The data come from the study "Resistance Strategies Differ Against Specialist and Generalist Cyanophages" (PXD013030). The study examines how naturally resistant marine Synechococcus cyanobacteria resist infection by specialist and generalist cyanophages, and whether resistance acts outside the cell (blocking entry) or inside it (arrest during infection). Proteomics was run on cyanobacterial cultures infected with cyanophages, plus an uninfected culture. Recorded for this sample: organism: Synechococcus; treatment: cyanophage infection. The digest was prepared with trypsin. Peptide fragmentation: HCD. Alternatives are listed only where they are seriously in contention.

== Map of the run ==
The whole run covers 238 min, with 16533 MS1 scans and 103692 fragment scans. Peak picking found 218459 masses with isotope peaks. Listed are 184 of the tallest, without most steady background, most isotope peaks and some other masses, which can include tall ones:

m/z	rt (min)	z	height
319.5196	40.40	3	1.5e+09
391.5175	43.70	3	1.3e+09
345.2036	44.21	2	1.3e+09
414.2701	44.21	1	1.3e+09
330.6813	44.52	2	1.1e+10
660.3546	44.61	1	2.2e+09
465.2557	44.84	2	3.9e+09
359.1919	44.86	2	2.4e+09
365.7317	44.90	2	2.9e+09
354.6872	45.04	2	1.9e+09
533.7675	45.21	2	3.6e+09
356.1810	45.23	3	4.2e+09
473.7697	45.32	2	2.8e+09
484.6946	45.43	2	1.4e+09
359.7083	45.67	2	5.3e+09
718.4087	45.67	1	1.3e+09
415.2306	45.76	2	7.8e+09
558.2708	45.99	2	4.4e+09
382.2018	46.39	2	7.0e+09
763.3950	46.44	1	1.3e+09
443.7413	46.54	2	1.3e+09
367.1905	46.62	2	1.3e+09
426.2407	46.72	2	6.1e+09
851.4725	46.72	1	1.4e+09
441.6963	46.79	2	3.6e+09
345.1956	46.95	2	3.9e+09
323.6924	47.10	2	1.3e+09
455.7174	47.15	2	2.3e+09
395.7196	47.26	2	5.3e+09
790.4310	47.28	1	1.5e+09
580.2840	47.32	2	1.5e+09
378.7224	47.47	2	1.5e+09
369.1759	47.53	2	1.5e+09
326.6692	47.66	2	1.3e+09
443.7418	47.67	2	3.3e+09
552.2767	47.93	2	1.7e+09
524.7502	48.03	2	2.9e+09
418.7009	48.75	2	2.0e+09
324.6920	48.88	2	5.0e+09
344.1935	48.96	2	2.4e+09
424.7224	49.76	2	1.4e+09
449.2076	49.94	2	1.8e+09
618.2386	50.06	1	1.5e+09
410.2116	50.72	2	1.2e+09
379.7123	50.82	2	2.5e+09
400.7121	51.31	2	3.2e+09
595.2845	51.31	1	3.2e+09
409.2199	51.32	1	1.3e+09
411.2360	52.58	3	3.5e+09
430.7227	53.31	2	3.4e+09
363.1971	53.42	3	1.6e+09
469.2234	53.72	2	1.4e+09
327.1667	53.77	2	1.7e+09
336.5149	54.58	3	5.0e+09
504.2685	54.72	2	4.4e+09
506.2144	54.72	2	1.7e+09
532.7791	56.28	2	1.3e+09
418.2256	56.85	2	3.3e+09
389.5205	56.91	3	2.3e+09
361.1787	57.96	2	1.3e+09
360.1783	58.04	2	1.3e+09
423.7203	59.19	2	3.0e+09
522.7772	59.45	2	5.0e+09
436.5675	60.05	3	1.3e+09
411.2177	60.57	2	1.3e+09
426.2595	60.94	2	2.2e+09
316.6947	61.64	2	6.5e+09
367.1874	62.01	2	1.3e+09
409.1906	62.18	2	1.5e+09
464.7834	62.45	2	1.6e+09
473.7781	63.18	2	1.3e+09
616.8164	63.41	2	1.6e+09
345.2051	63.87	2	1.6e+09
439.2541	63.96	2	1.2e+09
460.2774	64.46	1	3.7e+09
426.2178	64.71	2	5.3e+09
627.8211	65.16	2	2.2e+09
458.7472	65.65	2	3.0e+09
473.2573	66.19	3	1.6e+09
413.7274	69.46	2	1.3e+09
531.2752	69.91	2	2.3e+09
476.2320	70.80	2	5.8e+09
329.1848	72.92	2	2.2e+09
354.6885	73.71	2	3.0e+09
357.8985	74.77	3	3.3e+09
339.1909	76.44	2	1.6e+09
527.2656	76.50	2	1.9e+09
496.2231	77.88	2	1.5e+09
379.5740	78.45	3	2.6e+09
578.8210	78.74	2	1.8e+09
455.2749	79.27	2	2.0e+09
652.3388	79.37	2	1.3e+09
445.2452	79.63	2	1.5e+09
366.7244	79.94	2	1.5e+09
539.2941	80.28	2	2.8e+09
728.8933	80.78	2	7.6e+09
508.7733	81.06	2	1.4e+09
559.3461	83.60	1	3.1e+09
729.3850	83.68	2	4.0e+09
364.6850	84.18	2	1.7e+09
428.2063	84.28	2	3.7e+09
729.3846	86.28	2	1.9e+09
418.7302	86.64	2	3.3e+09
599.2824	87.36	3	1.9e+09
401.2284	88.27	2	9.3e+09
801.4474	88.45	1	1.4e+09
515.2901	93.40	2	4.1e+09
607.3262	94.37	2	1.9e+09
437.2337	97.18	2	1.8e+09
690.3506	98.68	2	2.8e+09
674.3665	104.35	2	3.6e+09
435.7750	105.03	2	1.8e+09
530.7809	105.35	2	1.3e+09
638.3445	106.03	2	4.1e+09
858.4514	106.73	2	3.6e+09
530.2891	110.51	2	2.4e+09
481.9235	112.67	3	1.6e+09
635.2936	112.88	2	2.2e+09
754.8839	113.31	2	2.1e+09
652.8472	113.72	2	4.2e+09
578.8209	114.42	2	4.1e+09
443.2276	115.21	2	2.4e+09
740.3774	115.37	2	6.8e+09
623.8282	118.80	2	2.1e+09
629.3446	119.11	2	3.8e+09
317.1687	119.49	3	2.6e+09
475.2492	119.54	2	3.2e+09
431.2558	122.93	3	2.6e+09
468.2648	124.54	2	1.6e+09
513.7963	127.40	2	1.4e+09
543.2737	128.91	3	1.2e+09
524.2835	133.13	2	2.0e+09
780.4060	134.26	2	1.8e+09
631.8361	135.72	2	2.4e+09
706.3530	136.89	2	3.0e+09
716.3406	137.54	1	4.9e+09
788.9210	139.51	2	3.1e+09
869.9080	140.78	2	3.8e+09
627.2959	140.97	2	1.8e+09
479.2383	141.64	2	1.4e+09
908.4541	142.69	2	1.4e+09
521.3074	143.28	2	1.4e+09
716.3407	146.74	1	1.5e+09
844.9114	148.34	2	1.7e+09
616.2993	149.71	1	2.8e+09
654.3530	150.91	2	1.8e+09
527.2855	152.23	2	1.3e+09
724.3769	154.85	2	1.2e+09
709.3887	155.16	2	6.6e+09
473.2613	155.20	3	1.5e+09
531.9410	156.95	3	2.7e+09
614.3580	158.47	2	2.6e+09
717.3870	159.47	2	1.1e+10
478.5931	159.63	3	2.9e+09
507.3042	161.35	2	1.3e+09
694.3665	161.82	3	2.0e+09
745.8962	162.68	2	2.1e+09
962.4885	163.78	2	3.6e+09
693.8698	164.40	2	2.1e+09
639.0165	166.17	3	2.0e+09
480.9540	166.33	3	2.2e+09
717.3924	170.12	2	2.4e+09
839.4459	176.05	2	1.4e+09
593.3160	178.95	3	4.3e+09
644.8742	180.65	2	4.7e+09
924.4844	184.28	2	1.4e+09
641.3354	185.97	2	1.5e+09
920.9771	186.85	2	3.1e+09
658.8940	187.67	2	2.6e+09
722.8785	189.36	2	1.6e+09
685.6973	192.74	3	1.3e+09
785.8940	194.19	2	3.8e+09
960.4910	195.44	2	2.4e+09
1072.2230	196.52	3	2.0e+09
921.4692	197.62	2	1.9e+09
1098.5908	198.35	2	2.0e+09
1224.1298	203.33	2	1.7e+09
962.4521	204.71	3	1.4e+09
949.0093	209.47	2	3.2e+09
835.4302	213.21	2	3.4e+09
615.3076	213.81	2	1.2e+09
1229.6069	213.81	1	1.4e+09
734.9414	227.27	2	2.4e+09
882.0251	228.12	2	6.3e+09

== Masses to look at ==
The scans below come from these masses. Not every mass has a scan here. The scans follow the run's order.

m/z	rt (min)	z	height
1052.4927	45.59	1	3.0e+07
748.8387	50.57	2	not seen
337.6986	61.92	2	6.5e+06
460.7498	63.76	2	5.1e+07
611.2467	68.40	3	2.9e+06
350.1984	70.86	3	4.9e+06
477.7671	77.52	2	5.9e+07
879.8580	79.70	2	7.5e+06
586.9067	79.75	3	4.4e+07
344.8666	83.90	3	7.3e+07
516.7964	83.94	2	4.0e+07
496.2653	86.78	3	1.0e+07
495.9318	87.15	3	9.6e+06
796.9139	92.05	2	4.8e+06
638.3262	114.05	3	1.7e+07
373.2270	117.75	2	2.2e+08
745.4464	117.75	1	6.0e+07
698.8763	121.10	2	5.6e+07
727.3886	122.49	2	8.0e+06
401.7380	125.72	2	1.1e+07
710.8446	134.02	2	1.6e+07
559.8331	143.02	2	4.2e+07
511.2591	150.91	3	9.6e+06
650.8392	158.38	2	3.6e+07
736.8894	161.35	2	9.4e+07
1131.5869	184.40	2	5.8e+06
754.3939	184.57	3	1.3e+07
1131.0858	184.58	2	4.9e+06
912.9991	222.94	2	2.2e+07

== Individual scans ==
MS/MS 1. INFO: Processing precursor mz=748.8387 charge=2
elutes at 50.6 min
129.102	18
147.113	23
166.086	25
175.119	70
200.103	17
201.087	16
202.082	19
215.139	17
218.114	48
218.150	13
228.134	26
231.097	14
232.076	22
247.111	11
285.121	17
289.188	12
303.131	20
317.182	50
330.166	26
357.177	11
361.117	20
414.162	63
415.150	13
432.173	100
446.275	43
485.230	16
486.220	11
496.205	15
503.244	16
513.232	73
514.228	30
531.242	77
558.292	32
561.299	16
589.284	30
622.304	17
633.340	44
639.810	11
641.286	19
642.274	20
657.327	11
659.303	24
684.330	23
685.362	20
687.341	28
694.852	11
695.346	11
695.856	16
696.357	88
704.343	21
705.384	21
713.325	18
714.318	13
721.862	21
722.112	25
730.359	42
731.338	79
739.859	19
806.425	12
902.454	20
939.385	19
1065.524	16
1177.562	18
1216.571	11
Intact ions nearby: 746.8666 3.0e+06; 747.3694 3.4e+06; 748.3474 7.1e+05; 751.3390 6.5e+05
Labelled peaks:
m/z 129.102: y1-H2O
m/z 147.113: y1
m/z 218.150: y2
m/z 232.076: b2
m/z 289.188: y3
m/z 361.117: b3
m/z 558.292: y6
m/z 687.341: y7
m/z 713.325: y13^2
m/z 902.454: y9
m/z 939.385: b8
m/z 1065.524: y10
Interpretation: AC[Carbamidomethyl]EAYSKEPGDAAK (confidence 90%)

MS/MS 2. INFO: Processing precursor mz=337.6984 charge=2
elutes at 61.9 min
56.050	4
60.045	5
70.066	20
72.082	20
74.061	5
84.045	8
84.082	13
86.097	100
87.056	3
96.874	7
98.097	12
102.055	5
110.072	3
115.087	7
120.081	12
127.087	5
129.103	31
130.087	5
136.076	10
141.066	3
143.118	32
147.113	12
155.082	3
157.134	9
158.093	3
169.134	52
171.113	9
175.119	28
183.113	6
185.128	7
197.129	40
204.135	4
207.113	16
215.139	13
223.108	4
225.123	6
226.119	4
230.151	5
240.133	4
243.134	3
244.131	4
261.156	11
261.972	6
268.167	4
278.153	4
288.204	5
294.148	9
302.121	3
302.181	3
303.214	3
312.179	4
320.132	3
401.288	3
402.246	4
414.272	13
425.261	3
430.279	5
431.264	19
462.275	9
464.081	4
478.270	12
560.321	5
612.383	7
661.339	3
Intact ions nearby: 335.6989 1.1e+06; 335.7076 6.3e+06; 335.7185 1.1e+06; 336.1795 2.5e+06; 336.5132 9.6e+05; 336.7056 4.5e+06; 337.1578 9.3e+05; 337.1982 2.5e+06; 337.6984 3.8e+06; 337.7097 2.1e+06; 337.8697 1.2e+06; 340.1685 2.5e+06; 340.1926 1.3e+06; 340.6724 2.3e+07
Labelled peaks: none
Interpretation: unknown

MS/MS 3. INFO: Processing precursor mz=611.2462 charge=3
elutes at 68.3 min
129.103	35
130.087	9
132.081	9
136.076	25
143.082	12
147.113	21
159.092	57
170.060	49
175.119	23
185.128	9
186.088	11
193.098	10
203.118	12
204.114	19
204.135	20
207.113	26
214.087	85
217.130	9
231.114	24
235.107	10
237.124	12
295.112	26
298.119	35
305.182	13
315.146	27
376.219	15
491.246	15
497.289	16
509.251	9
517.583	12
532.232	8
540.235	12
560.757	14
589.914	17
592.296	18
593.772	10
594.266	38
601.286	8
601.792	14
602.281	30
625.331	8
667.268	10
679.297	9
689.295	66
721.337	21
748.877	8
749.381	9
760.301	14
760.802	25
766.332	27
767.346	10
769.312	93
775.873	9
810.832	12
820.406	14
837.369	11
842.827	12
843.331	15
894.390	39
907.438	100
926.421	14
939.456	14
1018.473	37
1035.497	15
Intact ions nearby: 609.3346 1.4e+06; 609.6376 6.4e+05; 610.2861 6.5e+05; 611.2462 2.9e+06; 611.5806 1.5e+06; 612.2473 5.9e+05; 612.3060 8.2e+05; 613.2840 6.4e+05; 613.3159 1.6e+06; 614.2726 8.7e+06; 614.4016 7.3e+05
Labelled peaks:
m/z 129.103: y1-H2O
m/z 130.087: y1-NH3
m/z 136.076: imm(Y)
m/z 147.113: y1
m/z 204.135: y2
m/z 231.114: b2-CH4SO
m/z 237.124: y5-H2O^2
m/z 295.112: b2
m/z 305.182: y3
m/z 376.219: y4
m/z 491.246: y5
m/z 560.757: y10^2
m/z 589.914: prec-CH4SO^3
m/z 689.295: y12^2
m/z 760.301: y13-H2O^2
m/z 760.802: y13-NH3^2
m/z 769.312: y13^2
m/z 810.832: y14-CH4SO^2
m/z 842.827: y14^2
m/z 843.331: y14^2 isotope
m/z 926.421: y9
Interpretation: FM[Oxidation]C[Carbamidomethyl]PC[Carbamidomethyl]H[Carbamidomethyl]GSQYDATGK (confidence 75%)

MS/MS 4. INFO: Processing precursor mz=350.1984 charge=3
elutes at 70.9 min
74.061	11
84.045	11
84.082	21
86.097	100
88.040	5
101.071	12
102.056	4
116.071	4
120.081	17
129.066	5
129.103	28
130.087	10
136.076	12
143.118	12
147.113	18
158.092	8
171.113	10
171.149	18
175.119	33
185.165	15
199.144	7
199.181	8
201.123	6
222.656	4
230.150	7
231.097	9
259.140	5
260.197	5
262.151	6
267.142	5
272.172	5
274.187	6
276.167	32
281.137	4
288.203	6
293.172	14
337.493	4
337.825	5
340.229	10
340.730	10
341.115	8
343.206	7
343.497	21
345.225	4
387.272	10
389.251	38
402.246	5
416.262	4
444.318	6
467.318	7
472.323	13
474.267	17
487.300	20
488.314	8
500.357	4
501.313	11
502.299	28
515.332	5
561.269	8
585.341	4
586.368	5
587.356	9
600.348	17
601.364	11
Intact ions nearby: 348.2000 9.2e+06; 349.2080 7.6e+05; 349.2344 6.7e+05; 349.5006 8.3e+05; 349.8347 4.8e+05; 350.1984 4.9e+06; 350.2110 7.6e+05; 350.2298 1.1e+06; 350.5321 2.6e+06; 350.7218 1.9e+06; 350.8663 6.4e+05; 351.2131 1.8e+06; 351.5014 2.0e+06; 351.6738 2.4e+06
Labelled peaks:
m/z 74.061: a1
m/z 84.045: imm(E-H2O)
m/z 84.082: imm(K-NH3)
m/z 86.097: imm(L/I)
m/z 102.056: imm(E)
m/z 158.092: y1-NH3
m/z 175.119: y1
m/z 230.150: b2
m/z 259.140: y2-NH3
m/z 276.167: y2
m/z 281.137: b4^2
m/z 389.251: y3
m/z 474.267: y7^2
m/z 561.269: b4
Interpretation: TKEW[Oxidation]VITR (confidence 75%)

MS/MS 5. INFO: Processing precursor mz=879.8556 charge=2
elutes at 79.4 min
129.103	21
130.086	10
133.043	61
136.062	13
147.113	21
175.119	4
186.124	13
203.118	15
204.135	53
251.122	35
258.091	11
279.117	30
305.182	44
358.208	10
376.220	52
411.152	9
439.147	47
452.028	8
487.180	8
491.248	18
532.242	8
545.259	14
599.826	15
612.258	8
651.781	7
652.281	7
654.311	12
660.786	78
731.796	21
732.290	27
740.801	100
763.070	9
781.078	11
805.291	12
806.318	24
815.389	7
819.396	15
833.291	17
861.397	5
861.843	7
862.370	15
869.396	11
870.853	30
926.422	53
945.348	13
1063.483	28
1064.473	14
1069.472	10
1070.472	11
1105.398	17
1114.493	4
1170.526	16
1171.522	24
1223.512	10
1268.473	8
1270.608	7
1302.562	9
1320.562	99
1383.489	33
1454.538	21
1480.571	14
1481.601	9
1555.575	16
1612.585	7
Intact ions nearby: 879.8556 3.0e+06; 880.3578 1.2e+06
Labelled peaks:
m/z 129.103: y1-H2O
m/z 130.086: y1-NH3
m/z 133.043: imm(C(cam))
m/z 147.113: y1
m/z 186.124: y2-H2O
m/z 204.135: y2
m/z 251.122: a2
m/z 258.091: C[Carbamidomethyl]P internal
m/z 279.117: b2
m/z 305.182: y3
m/z 358.208: y4-H2O
m/z 376.220: y4
m/z 411.152: a3
m/z 439.147: b3
m/z 491.248: y5
m/z 532.242: y10^2
m/z 612.258: y11^2
m/z 651.781: y12-H2O^2
m/z 652.281: y12-NH3^2
m/z 654.311: y6
m/z 660.786: y12^2
m/z 731.796: y13-H2O^2
m/z 732.290: y13-NH3^2
m/z 740.801: y13^2
m/z 805.291: a6
m/z 806.318: y14^2
m/z 833.291: b6
m/z 869.396: y8
m/z 870.853: prec-H2O^2
m/z 926.422: y9
m/z 1063.483: y10
m/z 1105.398: b9
m/z 1223.512: y11
m/z 1268.473: b10
m/z 1302.562: y12-H2O
m/z 1320.562: y12
m/z 1383.489: b11
m/z 1454.538: b12
m/z 1555.575: b13
m/z 1612.585: b14
Interpretation: FMC[Carbamidomethyl]PC[Carbamidomethyl]HGSQYDATGK (confidence 99%)

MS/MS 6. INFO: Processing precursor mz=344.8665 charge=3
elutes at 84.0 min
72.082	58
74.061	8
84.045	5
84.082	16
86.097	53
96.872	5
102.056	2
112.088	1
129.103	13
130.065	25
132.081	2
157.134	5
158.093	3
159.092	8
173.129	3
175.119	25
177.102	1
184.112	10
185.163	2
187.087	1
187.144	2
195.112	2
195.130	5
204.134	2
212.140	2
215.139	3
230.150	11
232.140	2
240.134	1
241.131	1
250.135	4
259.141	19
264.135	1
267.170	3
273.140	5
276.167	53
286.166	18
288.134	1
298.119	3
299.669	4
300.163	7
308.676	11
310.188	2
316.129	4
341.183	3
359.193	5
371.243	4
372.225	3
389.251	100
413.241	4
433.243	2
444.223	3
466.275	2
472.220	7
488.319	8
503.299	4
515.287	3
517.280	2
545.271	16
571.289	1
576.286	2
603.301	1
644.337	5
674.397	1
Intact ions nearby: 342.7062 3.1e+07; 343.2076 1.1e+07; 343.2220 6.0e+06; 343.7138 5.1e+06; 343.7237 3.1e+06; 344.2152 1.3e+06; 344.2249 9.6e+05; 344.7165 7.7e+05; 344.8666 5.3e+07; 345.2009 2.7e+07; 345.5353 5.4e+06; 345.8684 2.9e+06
Labelled peaks:
m/z 72.082: imm(V)
m/z 74.061: a1
m/z 84.045: imm(E-H2O)
m/z 84.082: imm(K-NH3)
m/z 86.097: imm(L/I)
m/z 102.056: imm(E)
m/z 112.088: imm(R-NH3)
m/z 158.093: y1-NH3
m/z 159.092: imm(W)
m/z 175.119: y1
m/z 187.144: IT-CO internal
m/z 195.130: y3^2
m/z 212.140: b2-H2O
m/z 215.139: IT internal
m/z 230.150: b2
m/z 259.141: y2-NH3
m/z 264.135: b4-H2O^2
m/z 273.140: b4^2
m/z 276.167: y2
m/z 288.134: EW-CO internal
m/z 298.119: EW-H2O internal
m/z 316.129: EW internal
m/z 341.183: b3-H2O
m/z 359.193: b3
m/z 371.243: y3-H2O
m/z 372.225: y3-NH3
m/z 389.251: y3
m/z 444.223: KEW internal
m/z 466.275: y7^2
m/z 488.319: y4
m/z 517.280: a4
m/z 545.271: b4
m/z 644.337: b5
m/z 674.397: y5
Interpretation: TKEWVITR (confidence 99%)

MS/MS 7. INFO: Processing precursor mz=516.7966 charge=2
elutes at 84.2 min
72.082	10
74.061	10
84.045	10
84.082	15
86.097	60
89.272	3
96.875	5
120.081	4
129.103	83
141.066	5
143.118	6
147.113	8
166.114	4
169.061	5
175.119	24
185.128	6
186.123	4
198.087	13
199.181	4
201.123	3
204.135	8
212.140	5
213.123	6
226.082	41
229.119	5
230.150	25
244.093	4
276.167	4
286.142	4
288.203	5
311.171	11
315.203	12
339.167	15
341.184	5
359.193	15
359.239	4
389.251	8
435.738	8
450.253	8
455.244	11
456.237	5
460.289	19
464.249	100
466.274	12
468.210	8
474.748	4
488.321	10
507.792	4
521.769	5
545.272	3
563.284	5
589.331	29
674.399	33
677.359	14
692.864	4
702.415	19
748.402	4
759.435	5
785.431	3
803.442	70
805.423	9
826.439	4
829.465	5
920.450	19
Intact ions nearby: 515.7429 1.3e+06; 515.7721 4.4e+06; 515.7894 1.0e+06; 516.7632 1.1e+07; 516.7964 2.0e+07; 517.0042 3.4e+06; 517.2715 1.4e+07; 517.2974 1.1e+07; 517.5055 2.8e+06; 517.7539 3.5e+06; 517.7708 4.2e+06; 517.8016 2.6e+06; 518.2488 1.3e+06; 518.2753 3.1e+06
Same neutral mass as scan 6, in a different charge state and at about the same time. The peaks in common include that scan's b3, b4, y1, y2, y3, y4, y5 and y7^2.
Labelled peaks:
m/z 72.082: imm(V)
m/z 74.061: a1
m/z 84.045: imm(E-H2O)
m/z 84.082: imm(K-NH3)
m/z 86.097: imm(L/I)
m/z 175.119: y1
m/z 212.140: b2-H2O
m/z 213.123: b2-NH3
m/z 230.150: b2
m/z 276.167: y2
m/z 341.184: b3-H2O
m/z 359.193: b3
m/z 389.251: y3
m/z 466.274: y7^2
m/z 488.321: y4
m/z 507.792: prec-H2O^2
m/z 545.272: b4
m/z 674.399: y5
m/z 785.431: y6-H2O
m/z 803.442: y6
Interpretation: TKEWVITR (confidence 99%)

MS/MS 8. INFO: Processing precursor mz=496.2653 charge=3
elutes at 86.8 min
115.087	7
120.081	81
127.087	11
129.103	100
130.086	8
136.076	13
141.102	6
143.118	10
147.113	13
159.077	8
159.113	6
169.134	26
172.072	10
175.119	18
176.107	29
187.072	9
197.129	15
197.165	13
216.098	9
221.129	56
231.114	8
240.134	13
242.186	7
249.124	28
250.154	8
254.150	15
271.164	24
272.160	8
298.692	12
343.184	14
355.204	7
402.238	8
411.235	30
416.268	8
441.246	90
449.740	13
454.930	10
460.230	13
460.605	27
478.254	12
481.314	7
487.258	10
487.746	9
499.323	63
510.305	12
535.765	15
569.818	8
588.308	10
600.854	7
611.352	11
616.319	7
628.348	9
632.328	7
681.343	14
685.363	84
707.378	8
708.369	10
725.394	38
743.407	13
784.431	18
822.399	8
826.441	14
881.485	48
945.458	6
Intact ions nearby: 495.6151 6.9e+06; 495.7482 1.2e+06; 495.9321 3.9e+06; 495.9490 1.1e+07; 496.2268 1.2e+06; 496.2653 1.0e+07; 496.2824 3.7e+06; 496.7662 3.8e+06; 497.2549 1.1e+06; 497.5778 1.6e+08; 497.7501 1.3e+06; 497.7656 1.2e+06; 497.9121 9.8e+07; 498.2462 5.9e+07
Labelled peaks:
m/z 175.119: y1
m/z 271.164: b4^2
m/z 416.268: y3
m/z 449.740: b7^2
m/z 478.254: b8^2
m/z 535.765: b9^2
m/z 588.308: y5
m/z 945.458: y8
Interpretation: RRLDEIDGDLQR as its M+1 isotope (confidence 45%)

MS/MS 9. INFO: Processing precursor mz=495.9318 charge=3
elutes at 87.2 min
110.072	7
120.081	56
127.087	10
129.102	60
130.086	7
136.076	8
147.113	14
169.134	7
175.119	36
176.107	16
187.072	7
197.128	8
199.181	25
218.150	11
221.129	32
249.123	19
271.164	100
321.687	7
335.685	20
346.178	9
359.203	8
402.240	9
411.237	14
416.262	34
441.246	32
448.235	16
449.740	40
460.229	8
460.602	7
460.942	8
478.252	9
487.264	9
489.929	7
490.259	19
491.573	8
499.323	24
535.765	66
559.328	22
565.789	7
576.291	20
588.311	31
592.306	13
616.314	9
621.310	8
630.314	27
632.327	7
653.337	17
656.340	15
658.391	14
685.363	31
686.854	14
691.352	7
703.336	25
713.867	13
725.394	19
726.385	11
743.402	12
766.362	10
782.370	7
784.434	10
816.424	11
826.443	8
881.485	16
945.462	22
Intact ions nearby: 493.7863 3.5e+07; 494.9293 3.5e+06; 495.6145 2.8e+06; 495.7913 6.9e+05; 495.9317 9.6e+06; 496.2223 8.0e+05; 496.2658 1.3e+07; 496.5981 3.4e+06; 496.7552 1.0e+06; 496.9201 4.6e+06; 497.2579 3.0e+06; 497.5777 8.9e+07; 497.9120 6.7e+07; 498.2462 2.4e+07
Labelled peaks:
m/z 175.119: y1
m/z 271.164: b4^2
m/z 335.685: b5^2
m/z 416.262: y3
m/z 449.740: b7^2
m/z 478.252: b8^2
m/z 489.929: prec-H2O^3
m/z 490.259: prec-NH3^3
m/z 535.765: b9^2
m/z 588.311: y5
m/z 592.306: b10^2
m/z 653.337: b5-NH3
m/z 656.340: b11^2
m/z 703.336: y6
m/z 816.424: y7
m/z 945.462: y8
Interpretation: RRLDEIDGDLQR (confidence 99%)

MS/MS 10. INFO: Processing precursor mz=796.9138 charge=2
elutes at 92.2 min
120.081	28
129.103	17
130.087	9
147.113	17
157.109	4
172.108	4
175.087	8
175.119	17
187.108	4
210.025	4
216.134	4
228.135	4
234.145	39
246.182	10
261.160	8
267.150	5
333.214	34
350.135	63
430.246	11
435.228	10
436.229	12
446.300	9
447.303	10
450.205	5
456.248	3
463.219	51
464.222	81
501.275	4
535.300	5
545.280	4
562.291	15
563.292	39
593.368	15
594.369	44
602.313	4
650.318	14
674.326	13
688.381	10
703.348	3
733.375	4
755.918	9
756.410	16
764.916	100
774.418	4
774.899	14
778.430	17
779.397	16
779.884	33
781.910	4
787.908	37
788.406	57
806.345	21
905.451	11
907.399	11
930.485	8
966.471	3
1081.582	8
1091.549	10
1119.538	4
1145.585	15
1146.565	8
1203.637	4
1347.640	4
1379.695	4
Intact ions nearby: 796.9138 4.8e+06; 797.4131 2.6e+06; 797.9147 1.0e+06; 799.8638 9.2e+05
Labelled peaks:
m/z 129.103: y1-H2O
m/z 130.087: y1-NH3
m/z 147.113: y1
m/z 246.182: y2
m/z 430.246: y3-H2O
m/z 545.280: y4-NH3
m/z 562.291: y4
m/z 602.313: y10-H2O^2
m/z 674.326: b11^2
m/z 703.348: b6
m/z 764.916: prec-CH4SO^2
m/z 787.908: prec-H2O^2
m/z 788.406: prec-NH3^2
m/z 930.485: b8
m/z 1081.582: b10-CH4SO
m/z 1145.585: b10
m/z 1203.637: y10-H2O
m/z 1347.640: b11
Interpretation: RSQLAM[Oxidation]VQTNW[Oxidation]VK (confidence 55%)

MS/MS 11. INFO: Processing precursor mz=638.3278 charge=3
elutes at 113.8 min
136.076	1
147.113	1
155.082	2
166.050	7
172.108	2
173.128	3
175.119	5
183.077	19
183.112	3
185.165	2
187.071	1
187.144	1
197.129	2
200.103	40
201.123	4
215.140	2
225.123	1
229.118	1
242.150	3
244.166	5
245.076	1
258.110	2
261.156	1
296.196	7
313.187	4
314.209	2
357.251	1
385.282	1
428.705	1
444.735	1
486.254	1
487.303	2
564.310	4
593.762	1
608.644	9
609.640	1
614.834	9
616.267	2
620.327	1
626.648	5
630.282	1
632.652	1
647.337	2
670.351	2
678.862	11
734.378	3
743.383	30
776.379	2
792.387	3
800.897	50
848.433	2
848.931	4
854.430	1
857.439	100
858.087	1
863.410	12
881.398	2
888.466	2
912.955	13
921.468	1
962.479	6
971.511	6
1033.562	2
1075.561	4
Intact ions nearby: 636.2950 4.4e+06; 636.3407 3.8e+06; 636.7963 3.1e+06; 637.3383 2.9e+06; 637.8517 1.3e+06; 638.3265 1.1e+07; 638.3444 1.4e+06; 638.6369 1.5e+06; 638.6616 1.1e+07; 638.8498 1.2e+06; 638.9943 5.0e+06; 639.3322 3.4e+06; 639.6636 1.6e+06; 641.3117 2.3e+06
Labelled peaks:
m/z 172.108: a2
m/z 175.119: y1
m/z 183.077: b2-NH3
m/z 200.103: b2
m/z 201.123: LD-CO internal
m/z 229.118: LD internal
m/z 242.150: QL internal
m/z 245.076: DE internal
m/z 258.110: EQ internal
m/z 313.187: b3
m/z 486.254: y8^2
m/z 487.303: y4
m/z 564.310: y9^2
m/z 614.834: y10^2
m/z 632.652: prec-NH3^3
m/z 670.351: y11-NH3^2
m/z 678.862: y11^2
m/z 734.378: y12-H2O^2
m/z 743.383: y12^2
m/z 792.387: y13-NH3^2
m/z 800.897: y13^2
m/z 848.433: y14-H2O^2
m/z 848.931: y14-NH3^2
m/z 857.439: y14^2
m/z 912.955: y15-NH3^2
m/z 921.468: y15^2
m/z 971.511: y8
Interpretation: AQLDEQTRPC[Carbamidomethyl]NLAQLR (confidence 99%)

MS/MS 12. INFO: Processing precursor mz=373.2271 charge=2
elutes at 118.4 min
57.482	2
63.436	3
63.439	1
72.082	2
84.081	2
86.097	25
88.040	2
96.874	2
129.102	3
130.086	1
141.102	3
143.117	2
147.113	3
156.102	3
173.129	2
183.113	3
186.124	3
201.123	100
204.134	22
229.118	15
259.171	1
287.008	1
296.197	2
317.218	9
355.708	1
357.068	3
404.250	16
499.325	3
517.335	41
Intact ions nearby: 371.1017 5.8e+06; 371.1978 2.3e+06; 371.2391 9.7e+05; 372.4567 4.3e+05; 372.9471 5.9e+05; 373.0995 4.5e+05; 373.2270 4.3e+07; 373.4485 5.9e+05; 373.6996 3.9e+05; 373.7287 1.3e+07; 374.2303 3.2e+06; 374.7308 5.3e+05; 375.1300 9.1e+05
Labelled peaks:
m/z 84.081: imm(K-NH3)
m/z 86.097: imm(L/I)
m/z 88.040: a1
m/z 129.102: y1-H2O
m/z 130.086: y1-NH3
m/z 147.113: y1
m/z 186.124: y2-H2O
m/z 201.123: a2
m/z 204.134: y2
m/z 229.118: b2
m/z 259.171: y5^2
m/z 317.218: y3
m/z 404.250: y4
m/z 499.325: y5-H2O
m/z 517.335: y5
Interpretation: DILSIGK (confidence 85%)

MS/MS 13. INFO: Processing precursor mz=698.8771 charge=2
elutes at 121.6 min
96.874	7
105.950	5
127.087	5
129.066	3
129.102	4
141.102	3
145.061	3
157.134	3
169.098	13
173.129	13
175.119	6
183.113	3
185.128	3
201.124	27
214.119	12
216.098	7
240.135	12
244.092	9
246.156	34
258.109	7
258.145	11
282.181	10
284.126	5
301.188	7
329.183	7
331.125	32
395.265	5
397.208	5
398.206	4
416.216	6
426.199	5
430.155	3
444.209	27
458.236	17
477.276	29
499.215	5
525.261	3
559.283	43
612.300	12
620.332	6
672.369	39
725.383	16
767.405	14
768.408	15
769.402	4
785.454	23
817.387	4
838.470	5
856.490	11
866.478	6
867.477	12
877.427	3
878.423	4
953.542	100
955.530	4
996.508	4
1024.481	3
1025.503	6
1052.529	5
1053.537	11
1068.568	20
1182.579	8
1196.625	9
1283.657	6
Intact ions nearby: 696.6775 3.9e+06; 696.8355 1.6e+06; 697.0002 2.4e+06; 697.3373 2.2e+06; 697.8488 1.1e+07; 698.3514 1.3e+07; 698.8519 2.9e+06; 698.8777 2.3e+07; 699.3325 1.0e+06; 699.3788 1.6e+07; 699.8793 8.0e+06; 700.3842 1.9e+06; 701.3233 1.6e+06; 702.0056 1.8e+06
Labelled peaks:
m/z 129.066: GA internal
m/z 141.102: PA-CO internal
m/z 145.061: SG internal
m/z 157.134: AL-CO internal
m/z 169.098: PA internal
m/z 173.129: a2
m/z 175.119: y1
m/z 183.113: b2-H2O
m/z 185.128: AL internal
m/z 201.124: b2
m/z 216.098: SGA internal
m/z 240.135: b3-H2O
m/z 244.092: GAD internal
m/z 246.156: y2
m/z 258.145: b3
m/z 282.181: PAL internal
m/z 284.126: ADP internal
m/z 301.188: a4
m/z 329.183: b4
m/z 331.125: SGAD internal
m/z 395.265: PALI internal
m/z 397.208: DPAL internal
m/z 416.216: a5
m/z 426.199: b5-H2O
m/z 444.209: b5
m/z 458.236: y4
m/z 477.276: y9^2
m/z 559.283: y5
m/z 612.300: b7
m/z 672.369: y6
m/z 725.383: b8
m/z 785.454: y7
m/z 838.470: b9
m/z 856.490: y8
m/z 953.542: y9
m/z 1068.568: y10
m/z 1196.625: y12
m/z 1283.657: y13
Interpretation: ISGADPALITPDAR (confidence 99%)

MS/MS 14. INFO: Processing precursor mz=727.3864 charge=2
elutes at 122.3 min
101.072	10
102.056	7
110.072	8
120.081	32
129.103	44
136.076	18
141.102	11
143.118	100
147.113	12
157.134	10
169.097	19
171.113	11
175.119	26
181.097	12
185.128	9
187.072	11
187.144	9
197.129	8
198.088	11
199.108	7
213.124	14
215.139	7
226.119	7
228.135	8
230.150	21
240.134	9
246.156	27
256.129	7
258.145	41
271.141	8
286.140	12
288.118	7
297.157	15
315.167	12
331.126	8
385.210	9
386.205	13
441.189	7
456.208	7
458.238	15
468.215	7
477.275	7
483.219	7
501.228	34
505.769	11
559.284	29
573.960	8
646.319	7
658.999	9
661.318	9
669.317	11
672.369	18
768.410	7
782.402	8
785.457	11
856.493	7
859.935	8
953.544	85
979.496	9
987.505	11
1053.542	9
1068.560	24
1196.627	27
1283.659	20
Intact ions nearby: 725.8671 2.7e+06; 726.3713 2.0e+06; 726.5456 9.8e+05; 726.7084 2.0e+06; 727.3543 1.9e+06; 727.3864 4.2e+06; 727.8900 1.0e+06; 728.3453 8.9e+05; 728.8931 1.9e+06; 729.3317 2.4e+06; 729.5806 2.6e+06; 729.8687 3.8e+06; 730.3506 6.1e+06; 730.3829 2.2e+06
Against scan 13, this peptide measures about 57.02 Da heavier. Shared peaks include that scan's y6, y7, y8, y9, y9^2, y10, y12 and y13. Moved by the same mass: that scan's b2 to 258.145, b3 to 315.167, b4 to 386.205, b5 to 501.228, b7 to 669.317.
Labelled peaks:
m/z 141.102: PA-CO internal
m/z 143.118: a1
m/z 157.134: AL-CO internal
m/z 169.097: PA internal
m/z 171.113: b1
m/z 175.119: y1
m/z 181.097: TP-H2O internal
m/z 185.128: AL internal
m/z 187.072: AD internal
m/z 187.144: IT-CO internal
m/z 197.129: IT-H2O internal
m/z 199.108: TP internal
m/z 215.139: IT internal
m/z 230.150: a2
m/z 240.134: b2-H2O
m/z 246.156: y2
m/z 258.145: b2
m/z 297.157: b3-H2O
m/z 315.167: b3
m/z 331.126: SGAD internal
m/z 386.205: b4
m/z 458.238: y4
m/z 477.275: y9^2
m/z 483.219: b5-H2O
m/z 501.228: b5
m/z 559.284: y5
m/z 669.317: b7
m/z 672.369: y6
m/z 782.402: b8
m/z 785.457: y7
m/z 856.493: y8
m/z 953.544: y9
m/z 1068.560: y10
m/z 1196.627: y12
m/z 1283.659: y13
Interpretation: [Carbamidomethyl]-ISGADPALITPDAR (confidence 85%)

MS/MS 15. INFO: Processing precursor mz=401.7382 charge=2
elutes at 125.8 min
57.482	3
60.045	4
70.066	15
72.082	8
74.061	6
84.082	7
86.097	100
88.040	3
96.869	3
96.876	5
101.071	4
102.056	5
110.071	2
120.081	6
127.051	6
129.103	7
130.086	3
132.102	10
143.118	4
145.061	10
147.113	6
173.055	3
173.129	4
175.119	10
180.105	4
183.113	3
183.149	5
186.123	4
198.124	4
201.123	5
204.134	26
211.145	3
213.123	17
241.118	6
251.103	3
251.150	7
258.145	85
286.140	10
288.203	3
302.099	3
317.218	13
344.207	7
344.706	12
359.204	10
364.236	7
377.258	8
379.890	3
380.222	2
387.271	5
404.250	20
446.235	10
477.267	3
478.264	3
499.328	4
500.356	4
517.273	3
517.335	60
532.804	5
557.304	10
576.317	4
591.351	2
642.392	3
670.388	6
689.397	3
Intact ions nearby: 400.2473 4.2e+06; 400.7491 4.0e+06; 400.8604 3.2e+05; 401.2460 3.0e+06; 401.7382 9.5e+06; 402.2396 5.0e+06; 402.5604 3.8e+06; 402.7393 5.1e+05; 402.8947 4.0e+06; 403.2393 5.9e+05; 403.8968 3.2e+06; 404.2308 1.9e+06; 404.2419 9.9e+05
Compared with scan 12, this peptide measures about 57.02 Da heavier. Shared peaks include that scan's y1, y2, y3, y4 and y5. Shifted by that mass: that scan's b2 to 286.140.
Labelled peaks:
m/z 60.045: imm(S)
m/z 84.082: imm(K-NH3)
m/z 86.097: imm(L/I)
m/z 88.040: imm(D)
m/z 129.103: y1-H2O
m/z 130.086: y1-NH3
m/z 145.061: a1
m/z 147.113: y1
m/z 173.055: b1
m/z 173.129: LS-CO internal
m/z 183.113: LS-H2O internal
m/z 186.123: y2-H2O
m/z 201.123: LS internal
m/z 204.134: y2
m/z 258.145: a2
m/z 286.140: b2
m/z 317.218: y3
m/z 404.250: y4
m/z 499.328: y5-H2O
m/z 517.335: y5
Interpretation: [Carbamidomethyl]-DILSIGK (confidence 80%) or D[Carbamidomethyl]ILSIGK (confidence 5%)

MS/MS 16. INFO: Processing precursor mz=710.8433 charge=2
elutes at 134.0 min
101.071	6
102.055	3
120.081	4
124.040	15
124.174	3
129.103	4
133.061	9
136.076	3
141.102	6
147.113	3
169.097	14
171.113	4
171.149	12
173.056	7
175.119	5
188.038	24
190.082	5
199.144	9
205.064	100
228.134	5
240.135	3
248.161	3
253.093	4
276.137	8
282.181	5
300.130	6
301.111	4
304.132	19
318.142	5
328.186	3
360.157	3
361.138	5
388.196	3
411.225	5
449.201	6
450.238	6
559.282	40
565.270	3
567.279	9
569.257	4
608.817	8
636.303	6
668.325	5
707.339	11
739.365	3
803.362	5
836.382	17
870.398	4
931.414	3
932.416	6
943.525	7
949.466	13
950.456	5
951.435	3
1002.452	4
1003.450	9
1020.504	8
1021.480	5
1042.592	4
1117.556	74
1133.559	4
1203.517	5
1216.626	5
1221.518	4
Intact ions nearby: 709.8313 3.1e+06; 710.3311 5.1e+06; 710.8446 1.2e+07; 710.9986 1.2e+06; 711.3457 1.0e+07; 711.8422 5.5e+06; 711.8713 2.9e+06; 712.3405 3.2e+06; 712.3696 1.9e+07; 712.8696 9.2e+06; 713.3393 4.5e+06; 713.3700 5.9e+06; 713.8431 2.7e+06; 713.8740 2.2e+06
Labelled peaks:
m/z 102.055: imm(E)
m/z 129.103: y1-H2O
m/z 141.102: PA-CO internal
m/z 147.113: y1
m/z 169.097: PA internal
m/z 205.064: b2
m/z 240.135: b3-CH4SO
m/z 248.161: y2
m/z 276.137: a3
m/z 282.181: PAI internal
m/z 304.132: b3
m/z 411.225: PAIE internal
m/z 450.238: y4
m/z 559.282: y11^2
m/z 565.270: y5
m/z 608.817: y12^2
m/z 636.303: y6
m/z 707.339: y7
m/z 836.382: y8
m/z 949.466: y9
m/z 1020.504: y10
m/z 1117.556: y11
m/z 1216.626: y12
Interpretation: GM[Oxidation]VPAIEAADAMTK (confidence 99%)

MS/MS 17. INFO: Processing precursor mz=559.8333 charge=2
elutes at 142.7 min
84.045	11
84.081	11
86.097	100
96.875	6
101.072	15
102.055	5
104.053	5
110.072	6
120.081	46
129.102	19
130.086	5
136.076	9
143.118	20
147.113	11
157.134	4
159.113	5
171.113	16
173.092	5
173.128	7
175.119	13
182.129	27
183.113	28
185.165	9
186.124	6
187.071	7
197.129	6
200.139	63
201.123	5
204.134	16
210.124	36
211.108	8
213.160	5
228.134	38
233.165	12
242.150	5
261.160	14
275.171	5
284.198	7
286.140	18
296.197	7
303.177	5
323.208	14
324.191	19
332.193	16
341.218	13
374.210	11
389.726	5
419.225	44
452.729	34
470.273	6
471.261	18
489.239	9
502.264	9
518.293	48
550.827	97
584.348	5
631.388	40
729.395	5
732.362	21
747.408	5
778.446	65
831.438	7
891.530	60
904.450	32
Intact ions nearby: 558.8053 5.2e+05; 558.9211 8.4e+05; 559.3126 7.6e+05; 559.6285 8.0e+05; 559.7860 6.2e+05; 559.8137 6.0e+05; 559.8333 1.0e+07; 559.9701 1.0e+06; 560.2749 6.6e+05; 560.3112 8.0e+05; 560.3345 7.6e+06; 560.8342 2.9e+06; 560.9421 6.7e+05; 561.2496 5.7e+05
Labelled peaks:
m/z 84.045: imm(Q-NH3)
m/z 84.081: imm(K-NH3)
m/z 86.097: imm(L/I)
m/z 101.072: a1
m/z 120.081: imm(F)
m/z 129.102: y1-H2O
m/z 130.086: y1-NH3
m/z 147.113: y1
m/z 185.165: VI-CO internal
m/z 186.124: y2-H2O
m/z 200.139: a2
m/z 204.134: y2
m/z 210.124: b2-H2O
m/z 211.108: b2-NH3
m/z 213.160: VI internal
m/z 228.134: b2
m/z 233.165: IF-CO internal
m/z 261.160: IF internal
m/z 275.171: y3
m/z 323.208: b3-H2O
m/z 324.191: b3-NH3
m/z 332.193: y4
m/z 341.218: b3
m/z 389.726: y8^2
m/z 419.225: y5
m/z 470.273: b4-H2O
m/z 471.261: b4-NH3
m/z 518.293: y6
m/z 550.827: prec-H2O^2
m/z 584.348: b5-NH3
m/z 778.446: y8
m/z 891.530: y9
Interpretation: QVIFLVSGAGK (confidence 99%)

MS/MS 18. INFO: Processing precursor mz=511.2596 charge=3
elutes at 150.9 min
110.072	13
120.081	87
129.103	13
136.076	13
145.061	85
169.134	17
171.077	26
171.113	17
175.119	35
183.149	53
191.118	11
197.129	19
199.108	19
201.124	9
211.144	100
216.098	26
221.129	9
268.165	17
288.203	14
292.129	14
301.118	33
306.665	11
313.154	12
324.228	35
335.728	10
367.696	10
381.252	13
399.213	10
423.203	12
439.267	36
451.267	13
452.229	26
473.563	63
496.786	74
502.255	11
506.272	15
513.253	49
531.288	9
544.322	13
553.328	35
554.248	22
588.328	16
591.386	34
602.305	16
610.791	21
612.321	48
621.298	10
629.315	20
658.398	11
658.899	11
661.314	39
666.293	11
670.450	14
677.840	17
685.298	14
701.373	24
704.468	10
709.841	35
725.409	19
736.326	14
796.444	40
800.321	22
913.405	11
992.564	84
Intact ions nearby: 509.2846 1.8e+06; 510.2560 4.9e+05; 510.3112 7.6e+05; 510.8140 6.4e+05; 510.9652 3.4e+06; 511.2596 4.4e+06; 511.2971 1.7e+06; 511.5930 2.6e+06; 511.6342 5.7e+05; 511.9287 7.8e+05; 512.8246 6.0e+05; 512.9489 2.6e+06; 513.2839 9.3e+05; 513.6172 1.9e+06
Labelled peaks:
m/z 110.072: imm(H)
m/z 120.081: imm(F)
m/z 175.119: y1
m/z 183.149: a2
m/z 211.144: b2
m/z 423.203: y3
m/z 473.563: y12^3
m/z 506.272: PTLGH internal
m/z 554.248: y9^2
m/z 610.791: y10^2
m/z 621.298: y5-CH4SO
m/z 629.315: y11-CH4SO^2
m/z 661.314: y11^2
m/z 677.840: y12-CH4SO^2
m/z 685.298: y5
m/z 709.841: y12^2
m/z 736.326: y6-CH4SO
m/z 800.321: y6
m/z 913.405: y7
Interpretation: LPTLGHIDFDTM[Oxidation]R (confidence 99%)
Another precursor seems to contribute: SGAPLLPVAIVNSHR/3 at m/z 510.97, with b2 145.061, b3 216.098, y3 399.213, y4 513.253, y5 612.321, y6 725.409, y7 796.444, y9 992.564

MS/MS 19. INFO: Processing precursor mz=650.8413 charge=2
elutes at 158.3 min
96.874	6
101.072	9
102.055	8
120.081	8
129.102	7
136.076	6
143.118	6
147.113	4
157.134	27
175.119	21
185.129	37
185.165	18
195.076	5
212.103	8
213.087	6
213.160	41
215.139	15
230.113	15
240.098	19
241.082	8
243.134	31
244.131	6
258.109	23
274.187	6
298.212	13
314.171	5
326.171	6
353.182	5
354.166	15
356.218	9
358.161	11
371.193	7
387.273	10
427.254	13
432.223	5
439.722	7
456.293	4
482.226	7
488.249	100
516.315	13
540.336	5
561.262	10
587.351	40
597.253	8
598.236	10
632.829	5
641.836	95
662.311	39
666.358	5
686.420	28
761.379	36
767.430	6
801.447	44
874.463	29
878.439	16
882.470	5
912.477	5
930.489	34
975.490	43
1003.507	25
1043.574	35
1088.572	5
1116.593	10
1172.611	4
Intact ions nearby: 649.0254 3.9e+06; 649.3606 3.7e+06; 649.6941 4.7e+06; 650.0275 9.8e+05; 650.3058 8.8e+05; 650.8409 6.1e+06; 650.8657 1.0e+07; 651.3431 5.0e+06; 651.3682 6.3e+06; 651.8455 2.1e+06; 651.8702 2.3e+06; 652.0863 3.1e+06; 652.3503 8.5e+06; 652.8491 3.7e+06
Labelled peaks:
m/z 101.072: a1
m/z 102.055: imm(E)
m/z 175.119: y1
m/z 185.165: LV-CO internal
m/z 213.160: LV internal
m/z 215.139: EL-CO internal
m/z 230.113: a2
m/z 240.098: b2-H2O
m/z 241.082: b2-NH3
m/z 243.134: EL internal
m/z 258.109: b2
m/z 274.187: y2
m/z 314.171: AEL internal
m/z 353.182: b3-H2O
m/z 354.166: b3-NH3
m/z 358.161: LED internal
m/z 371.193: b3
m/z 387.273: y3
m/z 482.226: b4-H2O
m/z 516.315: y4
m/z 587.351: y5
m/z 597.253: b5-H2O
m/z 598.236: b5-NH3
m/z 641.836: prec-H2O^2
m/z 686.420: y6
m/z 801.447: y7
m/z 912.477: y8-H2O
m/z 930.489: y8
m/z 1043.574: y9
m/z 1172.611: y10
Interpretation: QELEDVAELVR (confidence 99%)

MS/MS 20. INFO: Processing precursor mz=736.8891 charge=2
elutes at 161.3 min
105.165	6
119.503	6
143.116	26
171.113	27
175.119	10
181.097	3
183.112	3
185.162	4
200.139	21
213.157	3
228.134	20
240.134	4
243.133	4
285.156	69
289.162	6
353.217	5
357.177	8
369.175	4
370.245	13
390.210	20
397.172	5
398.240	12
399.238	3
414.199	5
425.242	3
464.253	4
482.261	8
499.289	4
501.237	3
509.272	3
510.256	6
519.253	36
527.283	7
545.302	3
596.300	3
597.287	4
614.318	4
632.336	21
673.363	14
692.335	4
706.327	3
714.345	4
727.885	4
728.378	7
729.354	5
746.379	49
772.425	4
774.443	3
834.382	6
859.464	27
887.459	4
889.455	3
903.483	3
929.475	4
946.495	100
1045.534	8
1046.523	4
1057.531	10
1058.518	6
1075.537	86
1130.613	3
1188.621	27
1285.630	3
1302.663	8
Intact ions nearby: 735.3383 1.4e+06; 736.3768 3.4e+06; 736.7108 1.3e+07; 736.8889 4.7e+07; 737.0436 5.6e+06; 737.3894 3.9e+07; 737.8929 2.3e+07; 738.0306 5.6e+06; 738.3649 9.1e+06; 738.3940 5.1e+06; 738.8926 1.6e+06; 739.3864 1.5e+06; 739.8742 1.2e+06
Labelled peaks:
m/z 143.116: a2
m/z 171.113: b2
m/z 175.119: y1
m/z 200.139: LN-CO internal
m/z 228.134: LN internal
m/z 243.133: LE internal
m/z 285.156: b3
m/z 289.162: y2
m/z 357.177: NLE internal
m/z 370.245: a4
m/z 390.210: y3
m/z 398.240: b4
m/z 499.289: a5
m/z 501.237: y4-H2O
m/z 509.272: b5-H2O
m/z 510.256: b5-NH3
m/z 519.253: y4
m/z 527.283: b5
m/z 596.300: b6-H2O
m/z 597.287: b6-NH3
m/z 614.318: b6
m/z 632.336: y5
m/z 727.885: prec-H2O^2
m/z 728.378: prec-NH3^2
m/z 729.354: y6-NH3
m/z 746.379: y6
m/z 859.464: y7
m/z 929.475: y8-NH3
m/z 946.495: y8
m/z 1057.531: y9-H2O
m/z 1058.518: y9-NH3
m/z 1075.537: y9
m/z 1188.621: y10
m/z 1285.630: y11-NH3
m/z 1302.663: y11
Interpretation: GLNLESLNIETNR (confidence 99%)

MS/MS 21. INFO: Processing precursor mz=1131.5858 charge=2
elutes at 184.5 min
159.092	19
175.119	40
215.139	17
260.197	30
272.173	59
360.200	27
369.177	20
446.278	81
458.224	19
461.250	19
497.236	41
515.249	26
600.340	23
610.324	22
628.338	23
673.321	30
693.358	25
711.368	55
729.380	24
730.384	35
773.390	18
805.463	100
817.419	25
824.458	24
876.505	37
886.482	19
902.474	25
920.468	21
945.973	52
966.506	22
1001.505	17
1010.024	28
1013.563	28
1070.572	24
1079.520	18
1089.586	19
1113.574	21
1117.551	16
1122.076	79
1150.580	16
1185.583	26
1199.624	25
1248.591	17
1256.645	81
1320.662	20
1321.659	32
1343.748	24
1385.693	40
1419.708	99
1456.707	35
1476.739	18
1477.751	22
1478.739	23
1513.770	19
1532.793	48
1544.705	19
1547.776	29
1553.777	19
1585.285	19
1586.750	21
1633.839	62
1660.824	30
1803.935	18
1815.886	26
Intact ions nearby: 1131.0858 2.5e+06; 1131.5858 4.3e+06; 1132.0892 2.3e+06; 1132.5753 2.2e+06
Labelled peaks:
m/z 159.092: imm(W)
m/z 215.139: a2
m/z 260.197: y2
m/z 369.177: b4-H2O
m/z 446.278: y3
m/z 458.224: b5
m/z 497.236: b6-H2O
m/z 515.249: b6
m/z 600.340: a7
m/z 610.324: b7-H2O
m/z 628.338: b7
m/z 711.368: b8-H2O
m/z 729.380: b8
m/z 730.384: b8 isotope
m/z 805.463: y6
m/z 817.419: y14^2
m/z 824.458: b9-H2O
m/z 876.505: y7
m/z 902.474: y16^2
m/z 966.506: y18^2
m/z 1001.505: b19^2
m/z 1010.024: y19^2
m/z 1013.563: y8
m/z 1122.076: prec-H2O^2
m/z 1199.624: y10
m/z 1248.591: b13
m/z 1256.645: y11
m/z 1385.693: b14
m/z 1419.708: y12
m/z 1456.707: b15
m/z 1532.793: y13
m/z 1553.777: b16
m/z 1633.839: y14
m/z 1803.935: y16
m/z 1815.886: b18
Interpretation: ELSGAGLTIYGGEHAPYVWIK as its M+1 isotope (confidence 99%)

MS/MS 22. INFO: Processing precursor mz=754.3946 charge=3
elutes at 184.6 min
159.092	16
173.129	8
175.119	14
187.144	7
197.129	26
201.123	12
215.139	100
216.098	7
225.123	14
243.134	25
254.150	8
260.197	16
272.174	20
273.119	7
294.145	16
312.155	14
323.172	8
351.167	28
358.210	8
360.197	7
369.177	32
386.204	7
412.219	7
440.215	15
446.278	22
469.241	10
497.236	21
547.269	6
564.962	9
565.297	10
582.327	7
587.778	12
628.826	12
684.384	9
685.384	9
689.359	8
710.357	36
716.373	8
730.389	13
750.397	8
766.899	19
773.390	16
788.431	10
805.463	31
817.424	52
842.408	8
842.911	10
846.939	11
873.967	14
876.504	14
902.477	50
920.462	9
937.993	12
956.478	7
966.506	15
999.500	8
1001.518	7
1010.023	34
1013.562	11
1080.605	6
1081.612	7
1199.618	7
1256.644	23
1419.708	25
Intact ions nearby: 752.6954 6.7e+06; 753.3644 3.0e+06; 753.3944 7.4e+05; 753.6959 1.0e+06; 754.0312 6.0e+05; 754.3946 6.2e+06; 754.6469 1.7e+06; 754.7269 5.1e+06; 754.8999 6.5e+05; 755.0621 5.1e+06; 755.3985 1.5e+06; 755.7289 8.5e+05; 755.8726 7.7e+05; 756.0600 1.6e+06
Labelled peaks:
m/z 159.092: imm(W)
m/z 173.129: LS-CO internal
m/z 201.123: LS internal
m/z 215.139: a2
m/z 216.098: SGA internal
m/z 225.123: b2-H2O
m/z 243.134: b2
m/z 260.197: y2
m/z 273.119: SGAG internal
m/z 312.155: b3-H2O
m/z 369.177: b4-H2O
m/z 440.215: b5-H2O
m/z 446.278: y3
m/z 497.236: b6-H2O
m/z 628.826: y11^2
m/z 710.357: y12^2
m/z 766.899: y13^2
m/z 788.431: y6-NH3
m/z 805.463: y6
m/z 817.424: y14^2
m/z 873.967: y15^2
m/z 876.504: y7
m/z 902.477: y16^2
m/z 937.993: y17^2
m/z 966.506: y18^2
m/z 1001.518: y19-NH3^2
m/z 1010.023: y19^2
m/z 1013.562: y8
m/z 1199.618: y10
m/z 1256.644: y11
m/z 1419.708: y12
Interpretation: ELSGAGLTIYGGEHAPYVWIK (confidence 99%)

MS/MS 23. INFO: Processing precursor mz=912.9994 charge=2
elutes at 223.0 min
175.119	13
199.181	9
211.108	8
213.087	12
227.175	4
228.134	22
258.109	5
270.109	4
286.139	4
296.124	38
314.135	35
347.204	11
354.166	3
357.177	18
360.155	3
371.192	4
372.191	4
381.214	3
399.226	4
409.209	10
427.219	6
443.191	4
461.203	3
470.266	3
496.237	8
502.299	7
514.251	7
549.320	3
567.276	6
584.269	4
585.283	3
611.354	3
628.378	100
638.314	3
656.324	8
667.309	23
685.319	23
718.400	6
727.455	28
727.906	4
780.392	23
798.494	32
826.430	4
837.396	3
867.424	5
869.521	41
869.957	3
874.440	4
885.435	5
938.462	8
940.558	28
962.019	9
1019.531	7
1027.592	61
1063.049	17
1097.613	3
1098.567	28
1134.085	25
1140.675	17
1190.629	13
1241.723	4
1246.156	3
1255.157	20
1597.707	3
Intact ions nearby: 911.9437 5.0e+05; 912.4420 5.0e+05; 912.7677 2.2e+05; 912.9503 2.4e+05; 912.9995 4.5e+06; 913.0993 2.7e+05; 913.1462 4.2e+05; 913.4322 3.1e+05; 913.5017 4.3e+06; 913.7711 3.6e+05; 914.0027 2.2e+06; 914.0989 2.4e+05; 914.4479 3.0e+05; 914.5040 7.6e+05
Labelled peaks:
m/z 175.119: y1
m/z 213.087: PD internal
m/z 296.124: PDT-H2O internal
m/z 314.135: PDT internal
m/z 347.204: y3
m/z 360.155: FPD internal
m/z 372.191: b3
m/z 427.219: PDTL internal
m/z 461.203: FPDT internal
m/z 514.251: PDTLS internal
m/z 584.269: b5
m/z 611.354: y6-NH3
m/z 628.378: y6
m/z 667.309: b6-H2O
m/z 685.319: b6
m/z 718.400: y15-H2O^2
m/z 780.392: b7-H2O
m/z 867.424: b8-H2O
m/z 869.521: y9
m/z 885.435: b8
m/z 938.462: b9-H2O
m/z 940.558: y10
m/z 1027.592: y11
m/z 1140.675: y12
m/z 1241.723: y13
Interpretation: [Gln->pyro-Glu]-QIFPDTLSAAAVPAITAR (confidence 99%)

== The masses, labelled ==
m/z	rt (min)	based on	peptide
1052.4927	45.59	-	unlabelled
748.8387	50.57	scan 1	AC[Carbamidomethyl]EAYSKEPGDAAK
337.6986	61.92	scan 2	unlabelled
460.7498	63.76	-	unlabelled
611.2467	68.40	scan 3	FM[Oxidation]C[Carbamidomethyl]PC[Carbamidomethyl]H[Carbamidomethyl]GSQYDATGK (uncertain)
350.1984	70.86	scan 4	TKEW[Oxidation]VITR (uncertain)
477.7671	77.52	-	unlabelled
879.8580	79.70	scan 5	FMC[Carbamidomethyl]PC[Carbamidomethyl]HGSQYDATGK
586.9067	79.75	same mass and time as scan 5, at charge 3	FMC[Carbamidomethyl]PC[Carbamidomethyl]HGSQYDATGK
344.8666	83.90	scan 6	TKEWVITR
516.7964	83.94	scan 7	TKEWVITR
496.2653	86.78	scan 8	RRLDEIDGDLQR as its M+1 isotope (only a guess)
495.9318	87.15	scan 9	RRLDEIDGDLQR
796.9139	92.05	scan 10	RSQLAM[Oxidation]VQTNW[Oxidation]VK (uncertain)
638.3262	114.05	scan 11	AQLDEQTRPC[Carbamidomethyl]NLAQLR
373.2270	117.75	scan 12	DILSIGK
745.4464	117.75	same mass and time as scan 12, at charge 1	DILSIGK
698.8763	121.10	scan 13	ISGADPALITPDAR
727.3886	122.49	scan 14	[Carbamidomethyl]-ISGADPALITPDAR
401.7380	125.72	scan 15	[Carbamidomethyl]-DILSIGK (site uncertain)
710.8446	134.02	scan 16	GM[Oxidation]VPAIEAADAMTK
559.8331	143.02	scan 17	QVIFLVSGAGK
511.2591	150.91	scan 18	LPTLGHIDFDTM[Oxidation]R
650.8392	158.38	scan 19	QELEDVAELVR
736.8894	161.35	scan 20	GLNLESLNIETNR
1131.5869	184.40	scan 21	ELSGAGLTIYGGEHAPYVWIK as its M+1 isotope
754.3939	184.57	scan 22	ELSGAGLTIYGGEHAPYVWIK
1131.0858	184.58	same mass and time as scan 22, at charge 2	ELSGAGLTIYGGEHAPYVWIK
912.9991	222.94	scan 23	[Gln->pyro-Glu]-QIFPDTLSAAAVPAITAR